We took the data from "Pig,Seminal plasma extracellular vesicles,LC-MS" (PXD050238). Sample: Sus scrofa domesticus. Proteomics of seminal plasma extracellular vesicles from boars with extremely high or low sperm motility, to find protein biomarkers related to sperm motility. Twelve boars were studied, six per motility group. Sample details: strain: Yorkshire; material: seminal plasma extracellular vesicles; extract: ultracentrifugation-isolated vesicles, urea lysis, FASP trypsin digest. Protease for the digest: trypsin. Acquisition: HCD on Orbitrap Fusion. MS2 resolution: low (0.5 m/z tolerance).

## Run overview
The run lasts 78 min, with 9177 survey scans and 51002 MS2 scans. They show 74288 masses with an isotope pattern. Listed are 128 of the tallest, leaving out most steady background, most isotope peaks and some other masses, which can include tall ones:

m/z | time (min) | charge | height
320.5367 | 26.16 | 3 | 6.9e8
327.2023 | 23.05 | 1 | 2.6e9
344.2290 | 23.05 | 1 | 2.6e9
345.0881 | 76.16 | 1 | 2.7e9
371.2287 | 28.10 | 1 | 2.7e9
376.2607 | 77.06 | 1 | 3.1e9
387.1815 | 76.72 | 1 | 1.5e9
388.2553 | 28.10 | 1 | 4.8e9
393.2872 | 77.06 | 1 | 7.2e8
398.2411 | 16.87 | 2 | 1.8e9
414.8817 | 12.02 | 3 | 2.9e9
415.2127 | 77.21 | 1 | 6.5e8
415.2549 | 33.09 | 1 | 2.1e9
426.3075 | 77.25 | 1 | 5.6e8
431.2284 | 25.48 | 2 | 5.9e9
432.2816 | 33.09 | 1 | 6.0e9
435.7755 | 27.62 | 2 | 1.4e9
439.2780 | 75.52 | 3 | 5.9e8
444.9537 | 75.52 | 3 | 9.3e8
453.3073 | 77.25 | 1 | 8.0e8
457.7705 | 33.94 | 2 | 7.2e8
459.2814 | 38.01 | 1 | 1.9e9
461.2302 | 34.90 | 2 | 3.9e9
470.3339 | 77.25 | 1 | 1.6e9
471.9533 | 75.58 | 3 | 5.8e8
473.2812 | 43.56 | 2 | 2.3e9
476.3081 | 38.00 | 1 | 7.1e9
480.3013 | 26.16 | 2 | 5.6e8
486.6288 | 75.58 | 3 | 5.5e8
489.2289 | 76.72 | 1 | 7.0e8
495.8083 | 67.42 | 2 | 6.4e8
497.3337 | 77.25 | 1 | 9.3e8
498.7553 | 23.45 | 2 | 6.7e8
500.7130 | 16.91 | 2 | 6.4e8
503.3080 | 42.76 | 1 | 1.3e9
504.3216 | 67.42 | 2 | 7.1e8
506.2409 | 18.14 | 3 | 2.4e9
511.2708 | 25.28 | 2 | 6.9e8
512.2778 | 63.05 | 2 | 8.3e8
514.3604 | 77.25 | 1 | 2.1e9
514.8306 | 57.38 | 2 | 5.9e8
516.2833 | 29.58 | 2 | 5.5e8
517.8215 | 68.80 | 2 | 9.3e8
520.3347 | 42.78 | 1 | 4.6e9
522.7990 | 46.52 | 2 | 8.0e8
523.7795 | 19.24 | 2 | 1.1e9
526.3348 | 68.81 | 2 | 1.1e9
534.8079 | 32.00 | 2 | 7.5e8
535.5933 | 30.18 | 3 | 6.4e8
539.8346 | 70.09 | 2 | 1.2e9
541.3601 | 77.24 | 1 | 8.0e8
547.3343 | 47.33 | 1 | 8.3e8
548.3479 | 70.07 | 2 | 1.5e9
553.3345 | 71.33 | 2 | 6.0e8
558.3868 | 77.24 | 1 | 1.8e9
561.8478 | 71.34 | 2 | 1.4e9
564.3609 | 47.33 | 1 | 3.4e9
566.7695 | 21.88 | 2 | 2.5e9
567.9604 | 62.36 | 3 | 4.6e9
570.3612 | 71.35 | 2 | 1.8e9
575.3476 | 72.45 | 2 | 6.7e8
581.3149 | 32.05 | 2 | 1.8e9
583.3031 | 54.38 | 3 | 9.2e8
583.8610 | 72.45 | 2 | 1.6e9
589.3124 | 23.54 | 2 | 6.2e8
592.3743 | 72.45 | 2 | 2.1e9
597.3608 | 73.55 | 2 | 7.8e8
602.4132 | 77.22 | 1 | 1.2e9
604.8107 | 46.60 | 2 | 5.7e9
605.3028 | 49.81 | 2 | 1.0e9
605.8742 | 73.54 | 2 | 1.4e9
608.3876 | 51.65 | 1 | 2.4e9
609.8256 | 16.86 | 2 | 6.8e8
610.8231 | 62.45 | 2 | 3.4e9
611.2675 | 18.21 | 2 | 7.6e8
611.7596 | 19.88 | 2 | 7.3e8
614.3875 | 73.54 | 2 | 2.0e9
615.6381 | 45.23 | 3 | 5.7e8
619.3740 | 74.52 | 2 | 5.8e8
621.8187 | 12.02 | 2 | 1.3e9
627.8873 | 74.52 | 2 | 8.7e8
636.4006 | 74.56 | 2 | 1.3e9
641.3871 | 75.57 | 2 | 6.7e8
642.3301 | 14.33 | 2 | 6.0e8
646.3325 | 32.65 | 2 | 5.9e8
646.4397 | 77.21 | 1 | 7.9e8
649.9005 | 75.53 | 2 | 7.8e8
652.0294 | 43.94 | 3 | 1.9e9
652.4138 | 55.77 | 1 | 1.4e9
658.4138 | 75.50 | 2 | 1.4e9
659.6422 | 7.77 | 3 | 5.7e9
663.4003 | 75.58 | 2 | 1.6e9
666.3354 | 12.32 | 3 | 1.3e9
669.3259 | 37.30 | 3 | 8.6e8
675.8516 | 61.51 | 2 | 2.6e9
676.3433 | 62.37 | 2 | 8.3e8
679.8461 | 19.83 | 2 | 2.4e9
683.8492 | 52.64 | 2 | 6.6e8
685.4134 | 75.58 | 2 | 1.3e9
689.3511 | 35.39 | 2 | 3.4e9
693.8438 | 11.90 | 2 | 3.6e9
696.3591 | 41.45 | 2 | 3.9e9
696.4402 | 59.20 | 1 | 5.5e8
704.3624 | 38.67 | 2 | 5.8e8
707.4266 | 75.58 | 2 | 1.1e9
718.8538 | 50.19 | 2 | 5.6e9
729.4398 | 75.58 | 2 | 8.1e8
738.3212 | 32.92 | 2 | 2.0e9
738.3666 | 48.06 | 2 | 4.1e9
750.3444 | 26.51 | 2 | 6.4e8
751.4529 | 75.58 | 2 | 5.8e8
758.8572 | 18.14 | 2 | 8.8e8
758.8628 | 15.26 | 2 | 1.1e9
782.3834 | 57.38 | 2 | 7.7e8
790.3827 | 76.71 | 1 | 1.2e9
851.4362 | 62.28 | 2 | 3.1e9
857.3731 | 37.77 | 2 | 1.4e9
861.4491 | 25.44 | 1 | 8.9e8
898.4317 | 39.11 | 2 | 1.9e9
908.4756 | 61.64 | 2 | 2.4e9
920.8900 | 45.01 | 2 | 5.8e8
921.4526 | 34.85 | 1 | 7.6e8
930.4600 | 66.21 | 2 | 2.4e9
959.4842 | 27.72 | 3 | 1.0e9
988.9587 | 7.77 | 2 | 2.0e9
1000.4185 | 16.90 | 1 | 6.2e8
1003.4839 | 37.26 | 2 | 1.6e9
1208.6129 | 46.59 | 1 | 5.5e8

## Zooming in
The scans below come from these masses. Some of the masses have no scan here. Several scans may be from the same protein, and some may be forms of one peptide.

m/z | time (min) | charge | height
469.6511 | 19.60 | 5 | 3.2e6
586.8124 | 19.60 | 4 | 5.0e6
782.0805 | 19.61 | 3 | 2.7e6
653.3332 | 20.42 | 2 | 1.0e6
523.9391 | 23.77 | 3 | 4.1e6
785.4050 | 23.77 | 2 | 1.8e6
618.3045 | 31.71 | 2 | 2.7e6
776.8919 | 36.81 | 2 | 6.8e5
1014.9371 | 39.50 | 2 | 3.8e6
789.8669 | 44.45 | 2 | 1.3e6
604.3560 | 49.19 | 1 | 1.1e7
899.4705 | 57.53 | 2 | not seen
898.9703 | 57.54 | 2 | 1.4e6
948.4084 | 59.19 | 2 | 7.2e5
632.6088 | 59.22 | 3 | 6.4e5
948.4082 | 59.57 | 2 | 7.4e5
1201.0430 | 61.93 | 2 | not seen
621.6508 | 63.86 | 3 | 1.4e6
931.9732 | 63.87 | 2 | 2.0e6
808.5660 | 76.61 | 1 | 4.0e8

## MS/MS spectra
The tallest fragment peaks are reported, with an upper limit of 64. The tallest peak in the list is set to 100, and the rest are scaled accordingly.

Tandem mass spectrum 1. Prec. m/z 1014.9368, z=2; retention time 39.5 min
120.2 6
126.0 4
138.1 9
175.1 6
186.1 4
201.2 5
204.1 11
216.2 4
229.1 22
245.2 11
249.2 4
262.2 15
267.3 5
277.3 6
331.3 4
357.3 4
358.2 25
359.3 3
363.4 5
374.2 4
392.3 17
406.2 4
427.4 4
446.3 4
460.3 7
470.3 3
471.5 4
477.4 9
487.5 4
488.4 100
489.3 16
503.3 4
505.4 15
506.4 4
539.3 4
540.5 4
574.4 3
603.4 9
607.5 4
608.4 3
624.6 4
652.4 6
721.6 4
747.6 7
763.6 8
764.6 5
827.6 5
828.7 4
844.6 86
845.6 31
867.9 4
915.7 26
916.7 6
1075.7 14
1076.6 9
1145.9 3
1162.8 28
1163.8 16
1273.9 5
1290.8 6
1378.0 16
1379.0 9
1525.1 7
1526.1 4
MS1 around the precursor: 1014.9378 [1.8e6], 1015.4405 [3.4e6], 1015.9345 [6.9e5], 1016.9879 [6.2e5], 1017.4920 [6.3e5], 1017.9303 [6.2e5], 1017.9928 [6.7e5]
Identified fragments: 262.2 = y2 | 488.4 = y4 | 603.4 = y5 | 747.6 = y7 | 844.6 = y8 | 915.7 = y9 | 1075.7 = y10 | 1162.8 = y11 | 1290.8 = y12 | 1378.0 = y13 | 229.1 = b2 | 358.2 = b3 | 505.4 = b4 | 652.4 = b5 | 471.5 = y4-NH3 | 487.5 = b4-H2O | 721.6 = b6-H2O | 477.4 = a4 | 624.6 = a5 | 120.2 = imm(F) | 359.3 = b3 13C | 489.3 = y4 13C | 506.4 = b4 13C | 845.6 = y8 13C | 916.7 = y9 13C | 1076.6 = y10 13C | 1163.8 = y11 13C | 1379.0 = y13 13C
Leading candidate: LDEFFSQSC[Carbamidomethyl]APGSDPESR 99%

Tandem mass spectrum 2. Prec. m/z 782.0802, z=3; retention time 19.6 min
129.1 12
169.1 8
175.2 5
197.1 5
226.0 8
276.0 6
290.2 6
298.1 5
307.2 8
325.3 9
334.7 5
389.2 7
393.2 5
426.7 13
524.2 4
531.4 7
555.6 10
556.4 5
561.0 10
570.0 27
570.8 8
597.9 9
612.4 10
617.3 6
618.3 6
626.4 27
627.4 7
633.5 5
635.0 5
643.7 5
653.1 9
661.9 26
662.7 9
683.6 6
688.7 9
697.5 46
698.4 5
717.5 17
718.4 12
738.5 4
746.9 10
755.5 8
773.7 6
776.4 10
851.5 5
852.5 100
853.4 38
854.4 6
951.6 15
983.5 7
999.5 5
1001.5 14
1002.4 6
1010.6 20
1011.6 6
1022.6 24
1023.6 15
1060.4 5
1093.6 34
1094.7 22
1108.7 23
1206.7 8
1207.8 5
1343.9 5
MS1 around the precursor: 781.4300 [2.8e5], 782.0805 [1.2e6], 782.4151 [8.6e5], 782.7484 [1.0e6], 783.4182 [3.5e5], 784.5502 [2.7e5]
Identified fragments: 175.2 = y1 | 531.4 = y5 | 334.7 = y6++ | 755.5 = y7 | 852.5 = y8 | 426.7 = y8++ | 951.6 = y9 | 1022.6 = y10 | 1093.6 = y11 | 1206.7 = y12 | 1343.9 = y13 | 1010.6 = y19++ | 1108.7 = y21++ | 226.0 = b2 | 325.3 = b3 | 626.4 = b6 | 1001.5 = b9 | 570.0 = b10++ | 661.9 = b12++ | 697.5 = b13++ | 746.9 = b14++ | 307.2 = b3-H2O | 561.0 = b10-H2O++ | 617.3 = b11-H2O++ | 653.1 = b12-H2O++ | 776.4 = precursor-H2O+++ | 627.4 = b6 13C | 853.4 = y8 13C | 1002.4 = b9 13C | 1023.6 = y10 13C | 1094.7 = y11 13C | 1207.8 = y12 13C
Leading candidate: KPVTEAQSC[Carbamidomethyl]HLAAVPSHAVVSR 99%

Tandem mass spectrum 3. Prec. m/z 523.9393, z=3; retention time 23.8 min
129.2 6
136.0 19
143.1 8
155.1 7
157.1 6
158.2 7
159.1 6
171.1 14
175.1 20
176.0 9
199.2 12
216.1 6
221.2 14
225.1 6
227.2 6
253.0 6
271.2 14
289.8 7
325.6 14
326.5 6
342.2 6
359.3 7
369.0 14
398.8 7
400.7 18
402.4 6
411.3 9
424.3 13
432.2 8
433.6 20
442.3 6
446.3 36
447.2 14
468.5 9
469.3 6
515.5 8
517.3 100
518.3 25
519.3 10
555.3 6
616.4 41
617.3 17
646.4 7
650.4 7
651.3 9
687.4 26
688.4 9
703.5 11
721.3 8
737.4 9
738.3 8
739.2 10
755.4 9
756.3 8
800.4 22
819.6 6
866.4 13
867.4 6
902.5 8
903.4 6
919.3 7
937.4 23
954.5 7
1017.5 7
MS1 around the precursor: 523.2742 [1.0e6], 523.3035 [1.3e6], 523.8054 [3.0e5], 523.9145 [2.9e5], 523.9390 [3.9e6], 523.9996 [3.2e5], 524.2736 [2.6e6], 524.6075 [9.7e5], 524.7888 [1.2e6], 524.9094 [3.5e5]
Identified fragments: 175.1 = y1 | 359.3 = y3 | 446.3 = y4 | 517.3 = y5 | 616.4 = y6 | 687.4 = y7 | 902.5 = y9 | 1017.5 = y10 | 721.3 = y14++ | 216.1 = b2 | 755.4 = b7 | 442.3 = b8++ | 954.5 = b9 | 157.1 = y1-H2O | 158.2 = y1-NH3 | 271.2 = y2-NH3 | 342.2 = y3-NH3 | 651.3 = b6-NH3 | 866.4 = b8-NH3 | 937.4 = b9-NH3 | 447.2 = y4 13C | 518.3 = y5 13C | 617.3 = y6 13C | 688.4 = y7 13C | 867.4 = b8-NH3 13C
Leading candidate: QSISHDSQAVASALR 99%

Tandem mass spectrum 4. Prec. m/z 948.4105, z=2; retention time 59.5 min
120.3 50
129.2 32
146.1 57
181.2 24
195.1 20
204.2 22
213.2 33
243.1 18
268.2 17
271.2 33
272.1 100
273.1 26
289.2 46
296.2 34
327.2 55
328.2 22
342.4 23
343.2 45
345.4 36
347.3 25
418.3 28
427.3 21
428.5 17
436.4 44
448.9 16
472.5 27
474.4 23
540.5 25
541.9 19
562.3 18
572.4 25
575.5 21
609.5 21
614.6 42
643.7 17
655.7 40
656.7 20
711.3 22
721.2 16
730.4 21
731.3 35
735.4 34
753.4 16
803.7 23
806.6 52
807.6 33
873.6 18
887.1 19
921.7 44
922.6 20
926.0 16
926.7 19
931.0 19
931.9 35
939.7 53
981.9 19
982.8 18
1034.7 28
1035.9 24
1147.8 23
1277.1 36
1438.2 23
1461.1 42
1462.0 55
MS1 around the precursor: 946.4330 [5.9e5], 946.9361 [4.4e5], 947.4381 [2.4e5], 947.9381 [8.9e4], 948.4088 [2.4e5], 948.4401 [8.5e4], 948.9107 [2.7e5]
Identified fragments: 327.2 = y3 | 474.4 = y4 | 575.5 = y5 | 735.4 = y6 | 806.6 = y7 | 921.7 = y8 | 1034.7 = y9 | 1147.8 = y10 | 1461.1 = y13 | 289.2 = b2 | 436.4 = b3 | 271.2 = b2-H2O | 418.3 = b3-H2O | 731.3 = y13++ or b6-H2O | 939.7 = precursor-H2O++ | 120.3 = imm(F) | 807.6 = y7 13C | 922.6 = y8 13C
Leading candidate: QC[Carbamidomethyl]FPSELLDAC[Carbamidomethyl]TFHGN 99%

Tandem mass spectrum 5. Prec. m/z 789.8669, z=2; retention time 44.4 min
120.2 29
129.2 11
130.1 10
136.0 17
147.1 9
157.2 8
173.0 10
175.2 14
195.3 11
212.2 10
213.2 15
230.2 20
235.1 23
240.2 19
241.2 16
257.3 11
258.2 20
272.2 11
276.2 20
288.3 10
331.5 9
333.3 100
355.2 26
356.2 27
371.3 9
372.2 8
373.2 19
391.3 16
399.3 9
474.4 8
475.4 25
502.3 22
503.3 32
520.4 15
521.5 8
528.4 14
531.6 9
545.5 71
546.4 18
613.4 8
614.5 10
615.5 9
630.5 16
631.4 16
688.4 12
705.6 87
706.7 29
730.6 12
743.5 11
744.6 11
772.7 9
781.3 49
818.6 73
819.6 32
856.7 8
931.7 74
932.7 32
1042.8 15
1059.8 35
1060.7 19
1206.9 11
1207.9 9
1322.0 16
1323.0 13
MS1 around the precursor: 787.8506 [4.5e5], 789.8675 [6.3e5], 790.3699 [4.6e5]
Identified fragments: 175.2 = y1 | 276.2 = y2 | 333.3 = y3 | 545.5 = y5 | 705.6 = y6 | 818.6 = y7 | 931.7 = y8 | 1059.8 = y9 | 1206.9 = y10 | 1322.0 = y11 | 258.2 = b2 | 373.2 = b3 | 520.4 = b4 | 157.2 = y1-H2O | 528.4 = y5-NH3 | 688.4 = y6-NH3 | 240.2 = b2-H2O | 355.2 = b3-H2O | 356.2 = b3-NH3 | 502.3 = b4-H2O | 503.3 = b4-NH3 | 630.5 = b5-H2O | 631.4 = b5-NH3 | 743.5 = b6-H2O | 856.7 = b7-H2O | 230.2 = a2 | 781.3 = precursor-H2O++ | 120.2 = imm(F) | 546.4 = y5 13C | 706.7 = y6 13C | 819.6 = y7 13C | 932.7 = y8 13C | 1060.7 = y9 13C | 1207.9 = y10 13C | 1323.0 = y11 13C
Leading candidate: QEDFQLLC[Carbamidomethyl]PDGTR 99%

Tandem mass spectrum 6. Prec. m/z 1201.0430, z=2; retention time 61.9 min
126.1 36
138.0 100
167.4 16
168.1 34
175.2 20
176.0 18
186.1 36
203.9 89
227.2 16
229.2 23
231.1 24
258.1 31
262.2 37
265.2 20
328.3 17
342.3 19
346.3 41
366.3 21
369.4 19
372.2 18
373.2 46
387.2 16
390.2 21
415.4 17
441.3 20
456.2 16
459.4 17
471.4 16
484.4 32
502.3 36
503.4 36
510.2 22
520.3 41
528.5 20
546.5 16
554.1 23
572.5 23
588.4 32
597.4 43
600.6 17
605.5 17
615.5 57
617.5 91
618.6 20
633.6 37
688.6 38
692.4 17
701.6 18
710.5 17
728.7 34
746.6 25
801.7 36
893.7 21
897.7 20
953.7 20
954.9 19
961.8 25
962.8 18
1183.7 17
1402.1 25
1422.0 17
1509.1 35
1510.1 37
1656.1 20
Identified fragments: 262.2 = y2 | 390.2 = y3 | 503.4 = y4 | 617.5 = y5 | 688.6 = y6 | 801.7 = y7 | 961.8 = y8 | 1422.0 = y12 | 1509.1 = y13 | 1656.1 = y14 | 175.2 = b2 | 520.3 = b5 | 633.6 = b6 | 746.6 = b7 | 893.7 = b8 | 600.6 = y5-NH3 | 387.2 = b4-H2O | 502.3 = b5-H2O | 615.5 = b6-H2O | 605.5 = a6 | 618.6 = y5 13C | 1510.1 = y13 13C
Leading candidate: SSTEDLLFSDDTEC[Carbamidomethyl]LANLQDK 99%

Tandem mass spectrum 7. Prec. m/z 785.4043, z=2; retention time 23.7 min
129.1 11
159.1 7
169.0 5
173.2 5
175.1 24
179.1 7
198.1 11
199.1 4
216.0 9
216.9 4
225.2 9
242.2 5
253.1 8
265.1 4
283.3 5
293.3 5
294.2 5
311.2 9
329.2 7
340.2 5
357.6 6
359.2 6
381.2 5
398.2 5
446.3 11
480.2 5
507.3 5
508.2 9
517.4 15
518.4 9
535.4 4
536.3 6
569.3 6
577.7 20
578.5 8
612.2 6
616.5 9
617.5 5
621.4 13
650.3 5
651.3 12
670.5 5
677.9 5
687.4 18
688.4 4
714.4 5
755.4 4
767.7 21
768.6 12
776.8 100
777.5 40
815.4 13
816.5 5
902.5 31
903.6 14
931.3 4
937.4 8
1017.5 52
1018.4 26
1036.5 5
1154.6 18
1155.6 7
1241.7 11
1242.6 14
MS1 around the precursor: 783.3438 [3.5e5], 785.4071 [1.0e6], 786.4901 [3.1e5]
Same neutral mass as scan 3, at another charge and at about the same time. Recurring here: that scan's y1, y3, y4, y5, y6, y7, y9 and y10.
Identified fragments: 175.1 = y1 | 359.2 = y3 | 446.3 = y4 | 517.4 = y5 | 616.5 = y6 | 687.4 = y7 | 815.4 = y8 | 902.5 = y9 | 1017.5 = y10 | 1154.6 = y11 | 577.7 = y11++ | 1241.7 = y12 | 621.4 = y12++ | 677.9 = y13++ | 216.0 = b2 | 329.2 = b3 | 755.4 = b7 | 198.1 = b2-H2O | 311.2 = b3-H2O | 398.2 = b4-H2O | 535.4 = b5-H2O | 536.3 = b5-NH3 | 650.3 = b6-H2O | 651.3 = b6-NH3 | 937.4 = b9-NH3 | 1036.5 = b10-NH3 | 776.8 = precursor-H2O++ | 617.5 = y6 13C | 688.4 = y7 13C | 816.5 = y8 13C | 903.6 = y9 13C | 1018.4 = y10 13C | 1155.6 = y11 13C
Leading candidate: QSISHDSQAVASALR 99%

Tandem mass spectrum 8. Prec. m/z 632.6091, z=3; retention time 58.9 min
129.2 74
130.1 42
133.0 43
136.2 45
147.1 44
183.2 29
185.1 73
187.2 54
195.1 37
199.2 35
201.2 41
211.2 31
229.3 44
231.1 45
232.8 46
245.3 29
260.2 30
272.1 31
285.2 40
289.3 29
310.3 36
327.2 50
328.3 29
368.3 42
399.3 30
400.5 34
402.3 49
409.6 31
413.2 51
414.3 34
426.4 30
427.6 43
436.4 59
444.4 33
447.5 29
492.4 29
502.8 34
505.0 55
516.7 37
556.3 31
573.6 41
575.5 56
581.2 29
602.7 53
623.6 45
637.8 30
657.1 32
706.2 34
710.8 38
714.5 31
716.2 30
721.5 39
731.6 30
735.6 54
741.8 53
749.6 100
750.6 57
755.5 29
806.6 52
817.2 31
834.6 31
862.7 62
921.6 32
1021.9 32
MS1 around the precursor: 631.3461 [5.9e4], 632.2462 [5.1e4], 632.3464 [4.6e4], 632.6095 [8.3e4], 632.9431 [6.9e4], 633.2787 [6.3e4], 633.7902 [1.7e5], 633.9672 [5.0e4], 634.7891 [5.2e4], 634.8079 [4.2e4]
The same neutral mass as scan 4, at another charge. Recurring here: scan 4's b2, b3, y3, y5, y6, y7 and y8.
Identified fragments: 327.2 = y3 | 575.5 = y5 | 735.6 = y6 | 806.6 = y7 | 921.6 = y8 | 289.3 = b2 | 436.4 = b3 | 749.6 = b6 | 862.7 = b7 | 581.2 = b10++ | 750.6 = b6 13C
Leading candidate: QC[Carbamidomethyl]FPSELLDAC[Carbamidomethyl]TFHGN 99%

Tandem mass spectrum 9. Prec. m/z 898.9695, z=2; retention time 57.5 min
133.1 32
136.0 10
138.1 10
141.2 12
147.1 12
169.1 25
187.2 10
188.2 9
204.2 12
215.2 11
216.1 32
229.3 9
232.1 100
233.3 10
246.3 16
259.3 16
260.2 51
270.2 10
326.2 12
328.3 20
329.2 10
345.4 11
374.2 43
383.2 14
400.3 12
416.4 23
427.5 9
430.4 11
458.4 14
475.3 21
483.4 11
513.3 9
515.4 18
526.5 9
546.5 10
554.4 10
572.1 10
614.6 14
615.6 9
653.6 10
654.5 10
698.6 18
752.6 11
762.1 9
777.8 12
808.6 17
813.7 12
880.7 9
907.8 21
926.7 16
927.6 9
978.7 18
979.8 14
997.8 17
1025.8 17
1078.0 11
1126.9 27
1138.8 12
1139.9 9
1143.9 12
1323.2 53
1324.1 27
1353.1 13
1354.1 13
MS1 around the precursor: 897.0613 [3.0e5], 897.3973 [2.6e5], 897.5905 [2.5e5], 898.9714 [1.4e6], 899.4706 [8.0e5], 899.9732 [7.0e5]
Identified fragments: 147.1 = y1 | 246.3 = y2 | 345.4 = y3 | 416.4 = y4 | 515.4 = y5 | 614.6 = y6 | 777.8 = y7 | 997.8 = y9 | 1126.9 = y10 | 1323.2 = y12 | 260.2 = b2 | 374.2 = b3 | 475.3 = b4 | 572.1 = b5 | 229.3 = y2-NH3 | 328.3 = y3-NH3 | 458.4 = b4-NH3 | 554.4 = b5-H2O | 654.5 = b6-NH3 | 133.1 = a1 | 232.1 = a2 | 136.0 = imm(Y) | 1324.1 = y12 13C
Leading candidate: C[Carbamidomethyl]VNTPVEGYYVVAVVK 99%

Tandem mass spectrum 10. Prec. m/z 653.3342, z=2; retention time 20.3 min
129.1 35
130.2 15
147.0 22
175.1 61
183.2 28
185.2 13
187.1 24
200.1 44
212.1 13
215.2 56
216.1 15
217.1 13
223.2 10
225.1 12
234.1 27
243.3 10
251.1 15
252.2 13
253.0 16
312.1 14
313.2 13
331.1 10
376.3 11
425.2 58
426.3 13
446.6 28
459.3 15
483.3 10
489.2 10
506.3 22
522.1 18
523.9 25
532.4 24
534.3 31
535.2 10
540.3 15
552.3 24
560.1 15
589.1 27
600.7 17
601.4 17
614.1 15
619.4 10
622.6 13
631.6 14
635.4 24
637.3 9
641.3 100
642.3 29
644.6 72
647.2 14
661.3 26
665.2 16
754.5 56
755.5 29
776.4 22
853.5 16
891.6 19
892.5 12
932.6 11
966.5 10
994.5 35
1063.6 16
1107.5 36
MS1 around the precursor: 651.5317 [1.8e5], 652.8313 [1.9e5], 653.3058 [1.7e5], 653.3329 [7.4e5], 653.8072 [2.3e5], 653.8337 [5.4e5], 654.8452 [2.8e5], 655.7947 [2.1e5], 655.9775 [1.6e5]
Identified fragments: 175.1 = y1 | 312.1 = y2 | 425.2 = y3 | 540.3 = y4 | 641.3 = y5 | 754.5 = y6 | 891.6 = y7 | 1063.6 = y9 | 532.4 = y9++ | 552.3 = b5 | 665.2 = b6 | 994.5 = b9 | 225.1 = b2-H2O | 534.3 = b5-H2O | 647.2 = b6-H2O | 215.2 = a2 | 853.5 = a8 | 966.5 = a9 | 644.6 = precursor-H2O++ | 426.3 = y3 13C | 535.2 = b5-H2O 13C | 642.3 = y5 13C | 755.5 = y6 13C | 892.5 = y7 13C
Leading candidate: ELGDHITN[Deamidated]LHR 95%

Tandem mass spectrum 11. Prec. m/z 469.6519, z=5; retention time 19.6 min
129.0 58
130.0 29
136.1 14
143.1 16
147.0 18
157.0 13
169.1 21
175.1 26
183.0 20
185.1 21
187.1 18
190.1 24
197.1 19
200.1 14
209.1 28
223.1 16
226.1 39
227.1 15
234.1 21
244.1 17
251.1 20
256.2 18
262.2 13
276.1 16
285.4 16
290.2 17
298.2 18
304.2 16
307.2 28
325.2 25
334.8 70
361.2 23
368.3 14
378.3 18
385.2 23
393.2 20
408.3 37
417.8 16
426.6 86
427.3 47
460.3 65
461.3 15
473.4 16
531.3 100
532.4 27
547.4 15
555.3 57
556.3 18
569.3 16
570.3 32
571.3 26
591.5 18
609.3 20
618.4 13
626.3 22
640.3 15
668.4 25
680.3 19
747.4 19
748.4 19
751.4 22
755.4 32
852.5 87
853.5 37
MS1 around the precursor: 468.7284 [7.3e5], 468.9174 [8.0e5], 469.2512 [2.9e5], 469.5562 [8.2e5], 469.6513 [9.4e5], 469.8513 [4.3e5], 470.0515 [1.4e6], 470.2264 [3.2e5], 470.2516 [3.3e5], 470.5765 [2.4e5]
Same neutral mass as scan 2, at another charge and at about the same time. Recurring here: that scan's b2, b3, y1, y5, y6++, y7 and y8.
Identified fragments: 175.1 = y1 | 262.2 = y2 | 361.2 = y3 | 460.3 = y4 | 531.3 = y5 | 668.4 = y6 | 334.8 = y6++ | 755.4 = y7 | 852.5 = y8 | 547.4 = y11++ | 226.1 = b2 | 325.2 = b3 | 555.3 = b5 | 209.1 = b2-NH3 | 307.2 = b3-H2O | 408.3 = b4-H2O | 609.3 = b6-NH3 | 626.3 = b6 or b11++ | 461.3 = y4 13C | 532.4 = y5 13C | 556.3 = b5 13C | 853.5 = y8 13C
Leading candidate: KPVTEAQSC[Carbamidomethyl]HLAAVPSHAVVSR 99%

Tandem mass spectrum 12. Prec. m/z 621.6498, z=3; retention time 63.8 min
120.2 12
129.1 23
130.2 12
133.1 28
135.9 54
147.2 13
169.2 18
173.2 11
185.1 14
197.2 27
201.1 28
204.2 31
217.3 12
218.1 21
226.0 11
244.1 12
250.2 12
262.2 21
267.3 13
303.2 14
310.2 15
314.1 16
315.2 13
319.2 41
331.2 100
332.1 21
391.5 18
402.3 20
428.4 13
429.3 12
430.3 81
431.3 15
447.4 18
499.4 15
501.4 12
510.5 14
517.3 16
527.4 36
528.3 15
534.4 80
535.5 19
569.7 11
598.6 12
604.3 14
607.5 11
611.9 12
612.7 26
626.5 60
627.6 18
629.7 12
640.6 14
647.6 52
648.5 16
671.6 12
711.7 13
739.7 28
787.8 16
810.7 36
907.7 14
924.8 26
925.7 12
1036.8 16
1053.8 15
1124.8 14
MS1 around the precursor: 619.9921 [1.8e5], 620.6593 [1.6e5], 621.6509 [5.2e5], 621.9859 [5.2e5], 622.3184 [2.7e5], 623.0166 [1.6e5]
Identified fragments: 147.2 = y1 | 204.2 = y2 | 319.2 = y3 | 447.4 = y4 | 534.4 = y5 | 647.6 = y6 | 924.8 = y8 | 1124.8 = y10 | 218.1 = b2 | 331.2 = b3 | 430.3 = b4 | 626.5 = b6 | 739.7 = b7 | 517.3 = y5-NH3 | 133.1 = a1 | 810.7 = y7 or b8 | 1053.8 = b10 or y9 | 135.9 = imm(Y) | 431.3 = b4 13C | 535.5 = y5 13C | 627.6 = b6 13C | 648.5 = y6 13C | 925.7 = y8 13C
Leading candidate: C[Carbamidomethyl]GLVPVLAENYLSQDGK 99%

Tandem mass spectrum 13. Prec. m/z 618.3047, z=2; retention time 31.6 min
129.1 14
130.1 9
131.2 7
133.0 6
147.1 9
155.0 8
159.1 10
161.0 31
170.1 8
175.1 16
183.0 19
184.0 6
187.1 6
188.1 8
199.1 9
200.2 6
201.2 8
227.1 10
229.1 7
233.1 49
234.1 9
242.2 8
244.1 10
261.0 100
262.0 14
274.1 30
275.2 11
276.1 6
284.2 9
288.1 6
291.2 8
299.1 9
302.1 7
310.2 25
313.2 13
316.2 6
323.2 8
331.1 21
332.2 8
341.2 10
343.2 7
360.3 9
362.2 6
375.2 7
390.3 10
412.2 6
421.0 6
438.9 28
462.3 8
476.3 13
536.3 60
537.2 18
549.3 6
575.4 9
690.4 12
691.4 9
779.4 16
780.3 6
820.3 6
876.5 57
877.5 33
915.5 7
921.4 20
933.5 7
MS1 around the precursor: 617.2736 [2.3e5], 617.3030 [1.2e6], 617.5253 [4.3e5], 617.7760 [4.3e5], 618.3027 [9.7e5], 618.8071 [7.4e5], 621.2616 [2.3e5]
Identified fragments: 147.1 = y1 | 310.2 = y2 | 536.3 = y4 | 779.4 = y7 | 390.3 = y7++ | 876.5 = y8 | 438.9 = y8++ | 261.0 = b2 | 360.3 = b3 | 129.1 = y1-H2O | 244.1 = b2-NH3 | 233.1 = a2 | 537.2 = y4 13C | 780.3 = y7 13C | 877.5 = y8 13C
Leading candidate: MEVPGSVPEYK 99%

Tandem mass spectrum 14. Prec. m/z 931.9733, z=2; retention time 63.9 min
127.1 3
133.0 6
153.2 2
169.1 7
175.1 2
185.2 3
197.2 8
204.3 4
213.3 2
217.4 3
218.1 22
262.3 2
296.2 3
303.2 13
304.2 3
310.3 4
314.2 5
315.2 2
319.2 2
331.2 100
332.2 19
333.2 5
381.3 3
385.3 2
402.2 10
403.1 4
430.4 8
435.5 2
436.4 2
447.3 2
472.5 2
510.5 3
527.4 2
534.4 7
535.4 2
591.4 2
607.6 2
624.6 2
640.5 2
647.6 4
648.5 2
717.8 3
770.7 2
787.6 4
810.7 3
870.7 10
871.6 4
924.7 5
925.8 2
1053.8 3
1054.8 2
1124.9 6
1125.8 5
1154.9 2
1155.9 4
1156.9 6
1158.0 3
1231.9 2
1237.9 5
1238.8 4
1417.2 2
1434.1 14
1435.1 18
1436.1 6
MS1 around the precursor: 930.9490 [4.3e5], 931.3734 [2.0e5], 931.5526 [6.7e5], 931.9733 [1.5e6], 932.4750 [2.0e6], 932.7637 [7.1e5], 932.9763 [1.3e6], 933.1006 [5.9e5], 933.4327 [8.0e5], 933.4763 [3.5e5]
The same neutral mass as scan 12, in a different charge state and at about the same time. The peaks in common include that scan's b4, y2, y3, y4, y5, y6, y8 and y10.
Identified fragments: 204.3 = y2 | 319.2 = y3 | 447.3 = y4 | 534.4 = y5 | 647.6 = y6 | 924.7 = y8 | 1124.9 = y10 | 1237.9 = y11 | 1434.1 = y13 | 717.8 = y13++ | 218.1 = b2 | 331.2 = b3 | 430.4 = b4 | 303.2 = a3 | 402.2 = a4 | 535.4 = y5 13C | 648.5 = y6 13C | 925.8 = y8 13C | 1125.8 = y10 13C | 1238.8 = y11 13C
Leading candidate: C[Carbamidomethyl]GLVPVLAENYLSQDGK 99%

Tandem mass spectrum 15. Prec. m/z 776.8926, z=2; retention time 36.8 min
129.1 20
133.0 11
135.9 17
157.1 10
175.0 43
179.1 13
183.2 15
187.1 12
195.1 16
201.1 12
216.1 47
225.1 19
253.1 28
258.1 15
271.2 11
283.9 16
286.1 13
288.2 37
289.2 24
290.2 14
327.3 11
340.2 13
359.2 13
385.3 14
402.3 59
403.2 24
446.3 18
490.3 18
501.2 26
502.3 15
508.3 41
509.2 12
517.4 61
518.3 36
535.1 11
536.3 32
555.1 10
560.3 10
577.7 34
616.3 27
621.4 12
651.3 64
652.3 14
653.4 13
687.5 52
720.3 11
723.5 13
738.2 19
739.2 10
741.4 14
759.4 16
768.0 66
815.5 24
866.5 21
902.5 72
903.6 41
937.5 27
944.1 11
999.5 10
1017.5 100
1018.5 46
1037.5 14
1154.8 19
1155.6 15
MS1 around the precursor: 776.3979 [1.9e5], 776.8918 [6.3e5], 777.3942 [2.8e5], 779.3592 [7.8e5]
Compared with scan 7, this peptide measures about 17.02 Da lighter. The peaks in common include that scan's y6, y7, y8, y9, y10, y11, y11++ and y12++. Shifted by that mass: that scan's b7 to 738.2.
Identified fragments: 175.0 = y1 | 288.2 = y2 | 359.2 = y3 | 446.3 = y4 | 517.4 = y5 | 616.3 = y6 | 687.5 = y7 | 815.5 = y8 | 902.5 = y9 | 1017.5 = y10 | 1154.8 = y11 | 577.7 = y11++ | 621.4 = y12++ | 536.3 = b5 | 651.3 = b6 | 738.2 = b7 | 866.5 = b8 | 937.5 = b9 | 157.1 = y1-H2O | 271.2 = y2-NH3 | 999.5 = y10-H2O | 720.3 = b7-H2O | 508.3 = a5 | 768.0 = precursor-H2O++ | 652.3 = b6 13C | 739.2 = b7 13C | 903.6 = y9 13C | 1018.5 = y10 13C | 1155.6 = y11 13C
Leading candidate: [Gln->pyro-Glu]-QSISHDSQAVASALR 98%

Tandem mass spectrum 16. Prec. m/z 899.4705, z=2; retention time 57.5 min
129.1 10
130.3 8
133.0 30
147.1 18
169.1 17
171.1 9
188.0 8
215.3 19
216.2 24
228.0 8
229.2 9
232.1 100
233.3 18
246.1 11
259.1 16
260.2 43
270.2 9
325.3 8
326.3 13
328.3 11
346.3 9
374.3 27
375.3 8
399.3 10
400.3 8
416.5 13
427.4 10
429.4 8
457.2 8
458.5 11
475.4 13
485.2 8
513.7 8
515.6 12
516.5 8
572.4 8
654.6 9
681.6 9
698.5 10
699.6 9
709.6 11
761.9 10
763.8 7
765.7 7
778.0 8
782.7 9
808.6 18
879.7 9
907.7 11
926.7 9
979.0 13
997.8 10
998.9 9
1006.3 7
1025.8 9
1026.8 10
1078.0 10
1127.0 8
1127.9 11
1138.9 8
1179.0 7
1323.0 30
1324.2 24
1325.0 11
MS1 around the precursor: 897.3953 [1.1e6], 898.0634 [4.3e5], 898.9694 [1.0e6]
Identified fragments: 147.1 = y1 | 246.1 = y2 | 416.5 = y4 | 515.6 = y5 | 997.8 = y9 | 1127.0 = y10 | 1323.0 = y12 | 260.2 = b2 | 374.3 = b3 | 475.4 = b4 | 572.4 = b5 | 129.1 = y1-H2O | 328.3 = y3-NH3 | 399.3 = y4-NH3 | 457.2 = b4-H2O | 458.5 = b4-NH3 | 654.6 = b6-NH3 | 782.7 = b7-H2O | 133.0 = a1 | 232.1 = a2 | 346.3 = a3 | 375.3 = b3 13C | 1324.2 = y12 13C
Leading candidate: C[Carbamidomethyl]VNTPVEGYYVVAVVK selected as M+1 99%

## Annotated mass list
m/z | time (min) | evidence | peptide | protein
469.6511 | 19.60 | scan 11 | KPVTEAQSC[Carbamidomethyl]HLAAVPSHAVVSR | INHCA
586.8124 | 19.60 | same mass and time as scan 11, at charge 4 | KPVTEAQSC[Carbamidomethyl]HLAAVPSHAVVSR | INHCA
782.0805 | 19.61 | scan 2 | KPVTEAQSC[Carbamidomethyl]HLAAVPSHAVVSR | INHCA
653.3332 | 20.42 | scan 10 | ELGDHITN[Deamidated]LHR | Ferritin (A0A8D0ZVX3)
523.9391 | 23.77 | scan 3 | QSISHDSQAVASALR | Mannose-6-phosphate isomerase (A0A8D0U8G3)
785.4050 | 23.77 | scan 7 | QSISHDSQAVASALR | Mannose-6-phosphate isomerase (A0A8D0U8G3)
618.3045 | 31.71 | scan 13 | MEVPGSVPEYK | Mannose-6-phosphate isomerase (A0A8D0U8G3)
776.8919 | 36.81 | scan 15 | [Gln->pyro-Glu]-QSISHDSQAVASALR | Mannose-6-phosphate isomerase (A0A8D0U8G3)
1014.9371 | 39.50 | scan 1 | LDEFFSQSC[Carbamidomethyl]APGSDPESR | INHCA
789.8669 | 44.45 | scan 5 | QEDFQLLC[Carbamidomethyl]PDGTR | INHCA
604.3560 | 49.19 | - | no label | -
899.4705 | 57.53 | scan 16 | C[Carbamidomethyl]VNTPVEGYYVVAVVK selected as M+1 | INHCA
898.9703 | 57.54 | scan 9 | C[Carbamidomethyl]VNTPVEGYYVVAVVK | INHCA
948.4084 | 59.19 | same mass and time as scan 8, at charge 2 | QC[Carbamidomethyl]FPSELLDAC[Carbamidomethyl]TFHGN | INHCA
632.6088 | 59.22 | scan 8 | QC[Carbamidomethyl]FPSELLDAC[Carbamidomethyl]TFHGN | INHCA
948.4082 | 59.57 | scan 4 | QC[Carbamidomethyl]FPSELLDAC[Carbamidomethyl]TFHGN | INHCA
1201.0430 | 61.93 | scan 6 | SSTEDLLFSDDTEC[Carbamidomethyl]LANLQDK | INHCA
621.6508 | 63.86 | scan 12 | C[Carbamidomethyl]GLVPVLAENYLSQDGK | INHCA
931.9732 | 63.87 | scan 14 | C[Carbamidomethyl]GLVPVLAENYLSQDGK | INHCA
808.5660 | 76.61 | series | likely an ethoxylated polymer, one of a series with steps of C2H4O | -

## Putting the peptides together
- Scans 1, 2, 4, 5, 6, 8, 9, 11, 12, 14 and 16: 7 peptides of Inhibitor of carbonic anhydrase (INHCA, Q29545). These scans cover residues 417-433, 440-455, 498-515, 582-616, 649-669 and 689-704 of its 704 residues.
- Scans 3, 7, 13 and 15: 2 peptides of Mannose-6-phosphate isomerase (A0A8D0U8G3). These scans cover residues 298-312 and 467-477 of its 540 residues.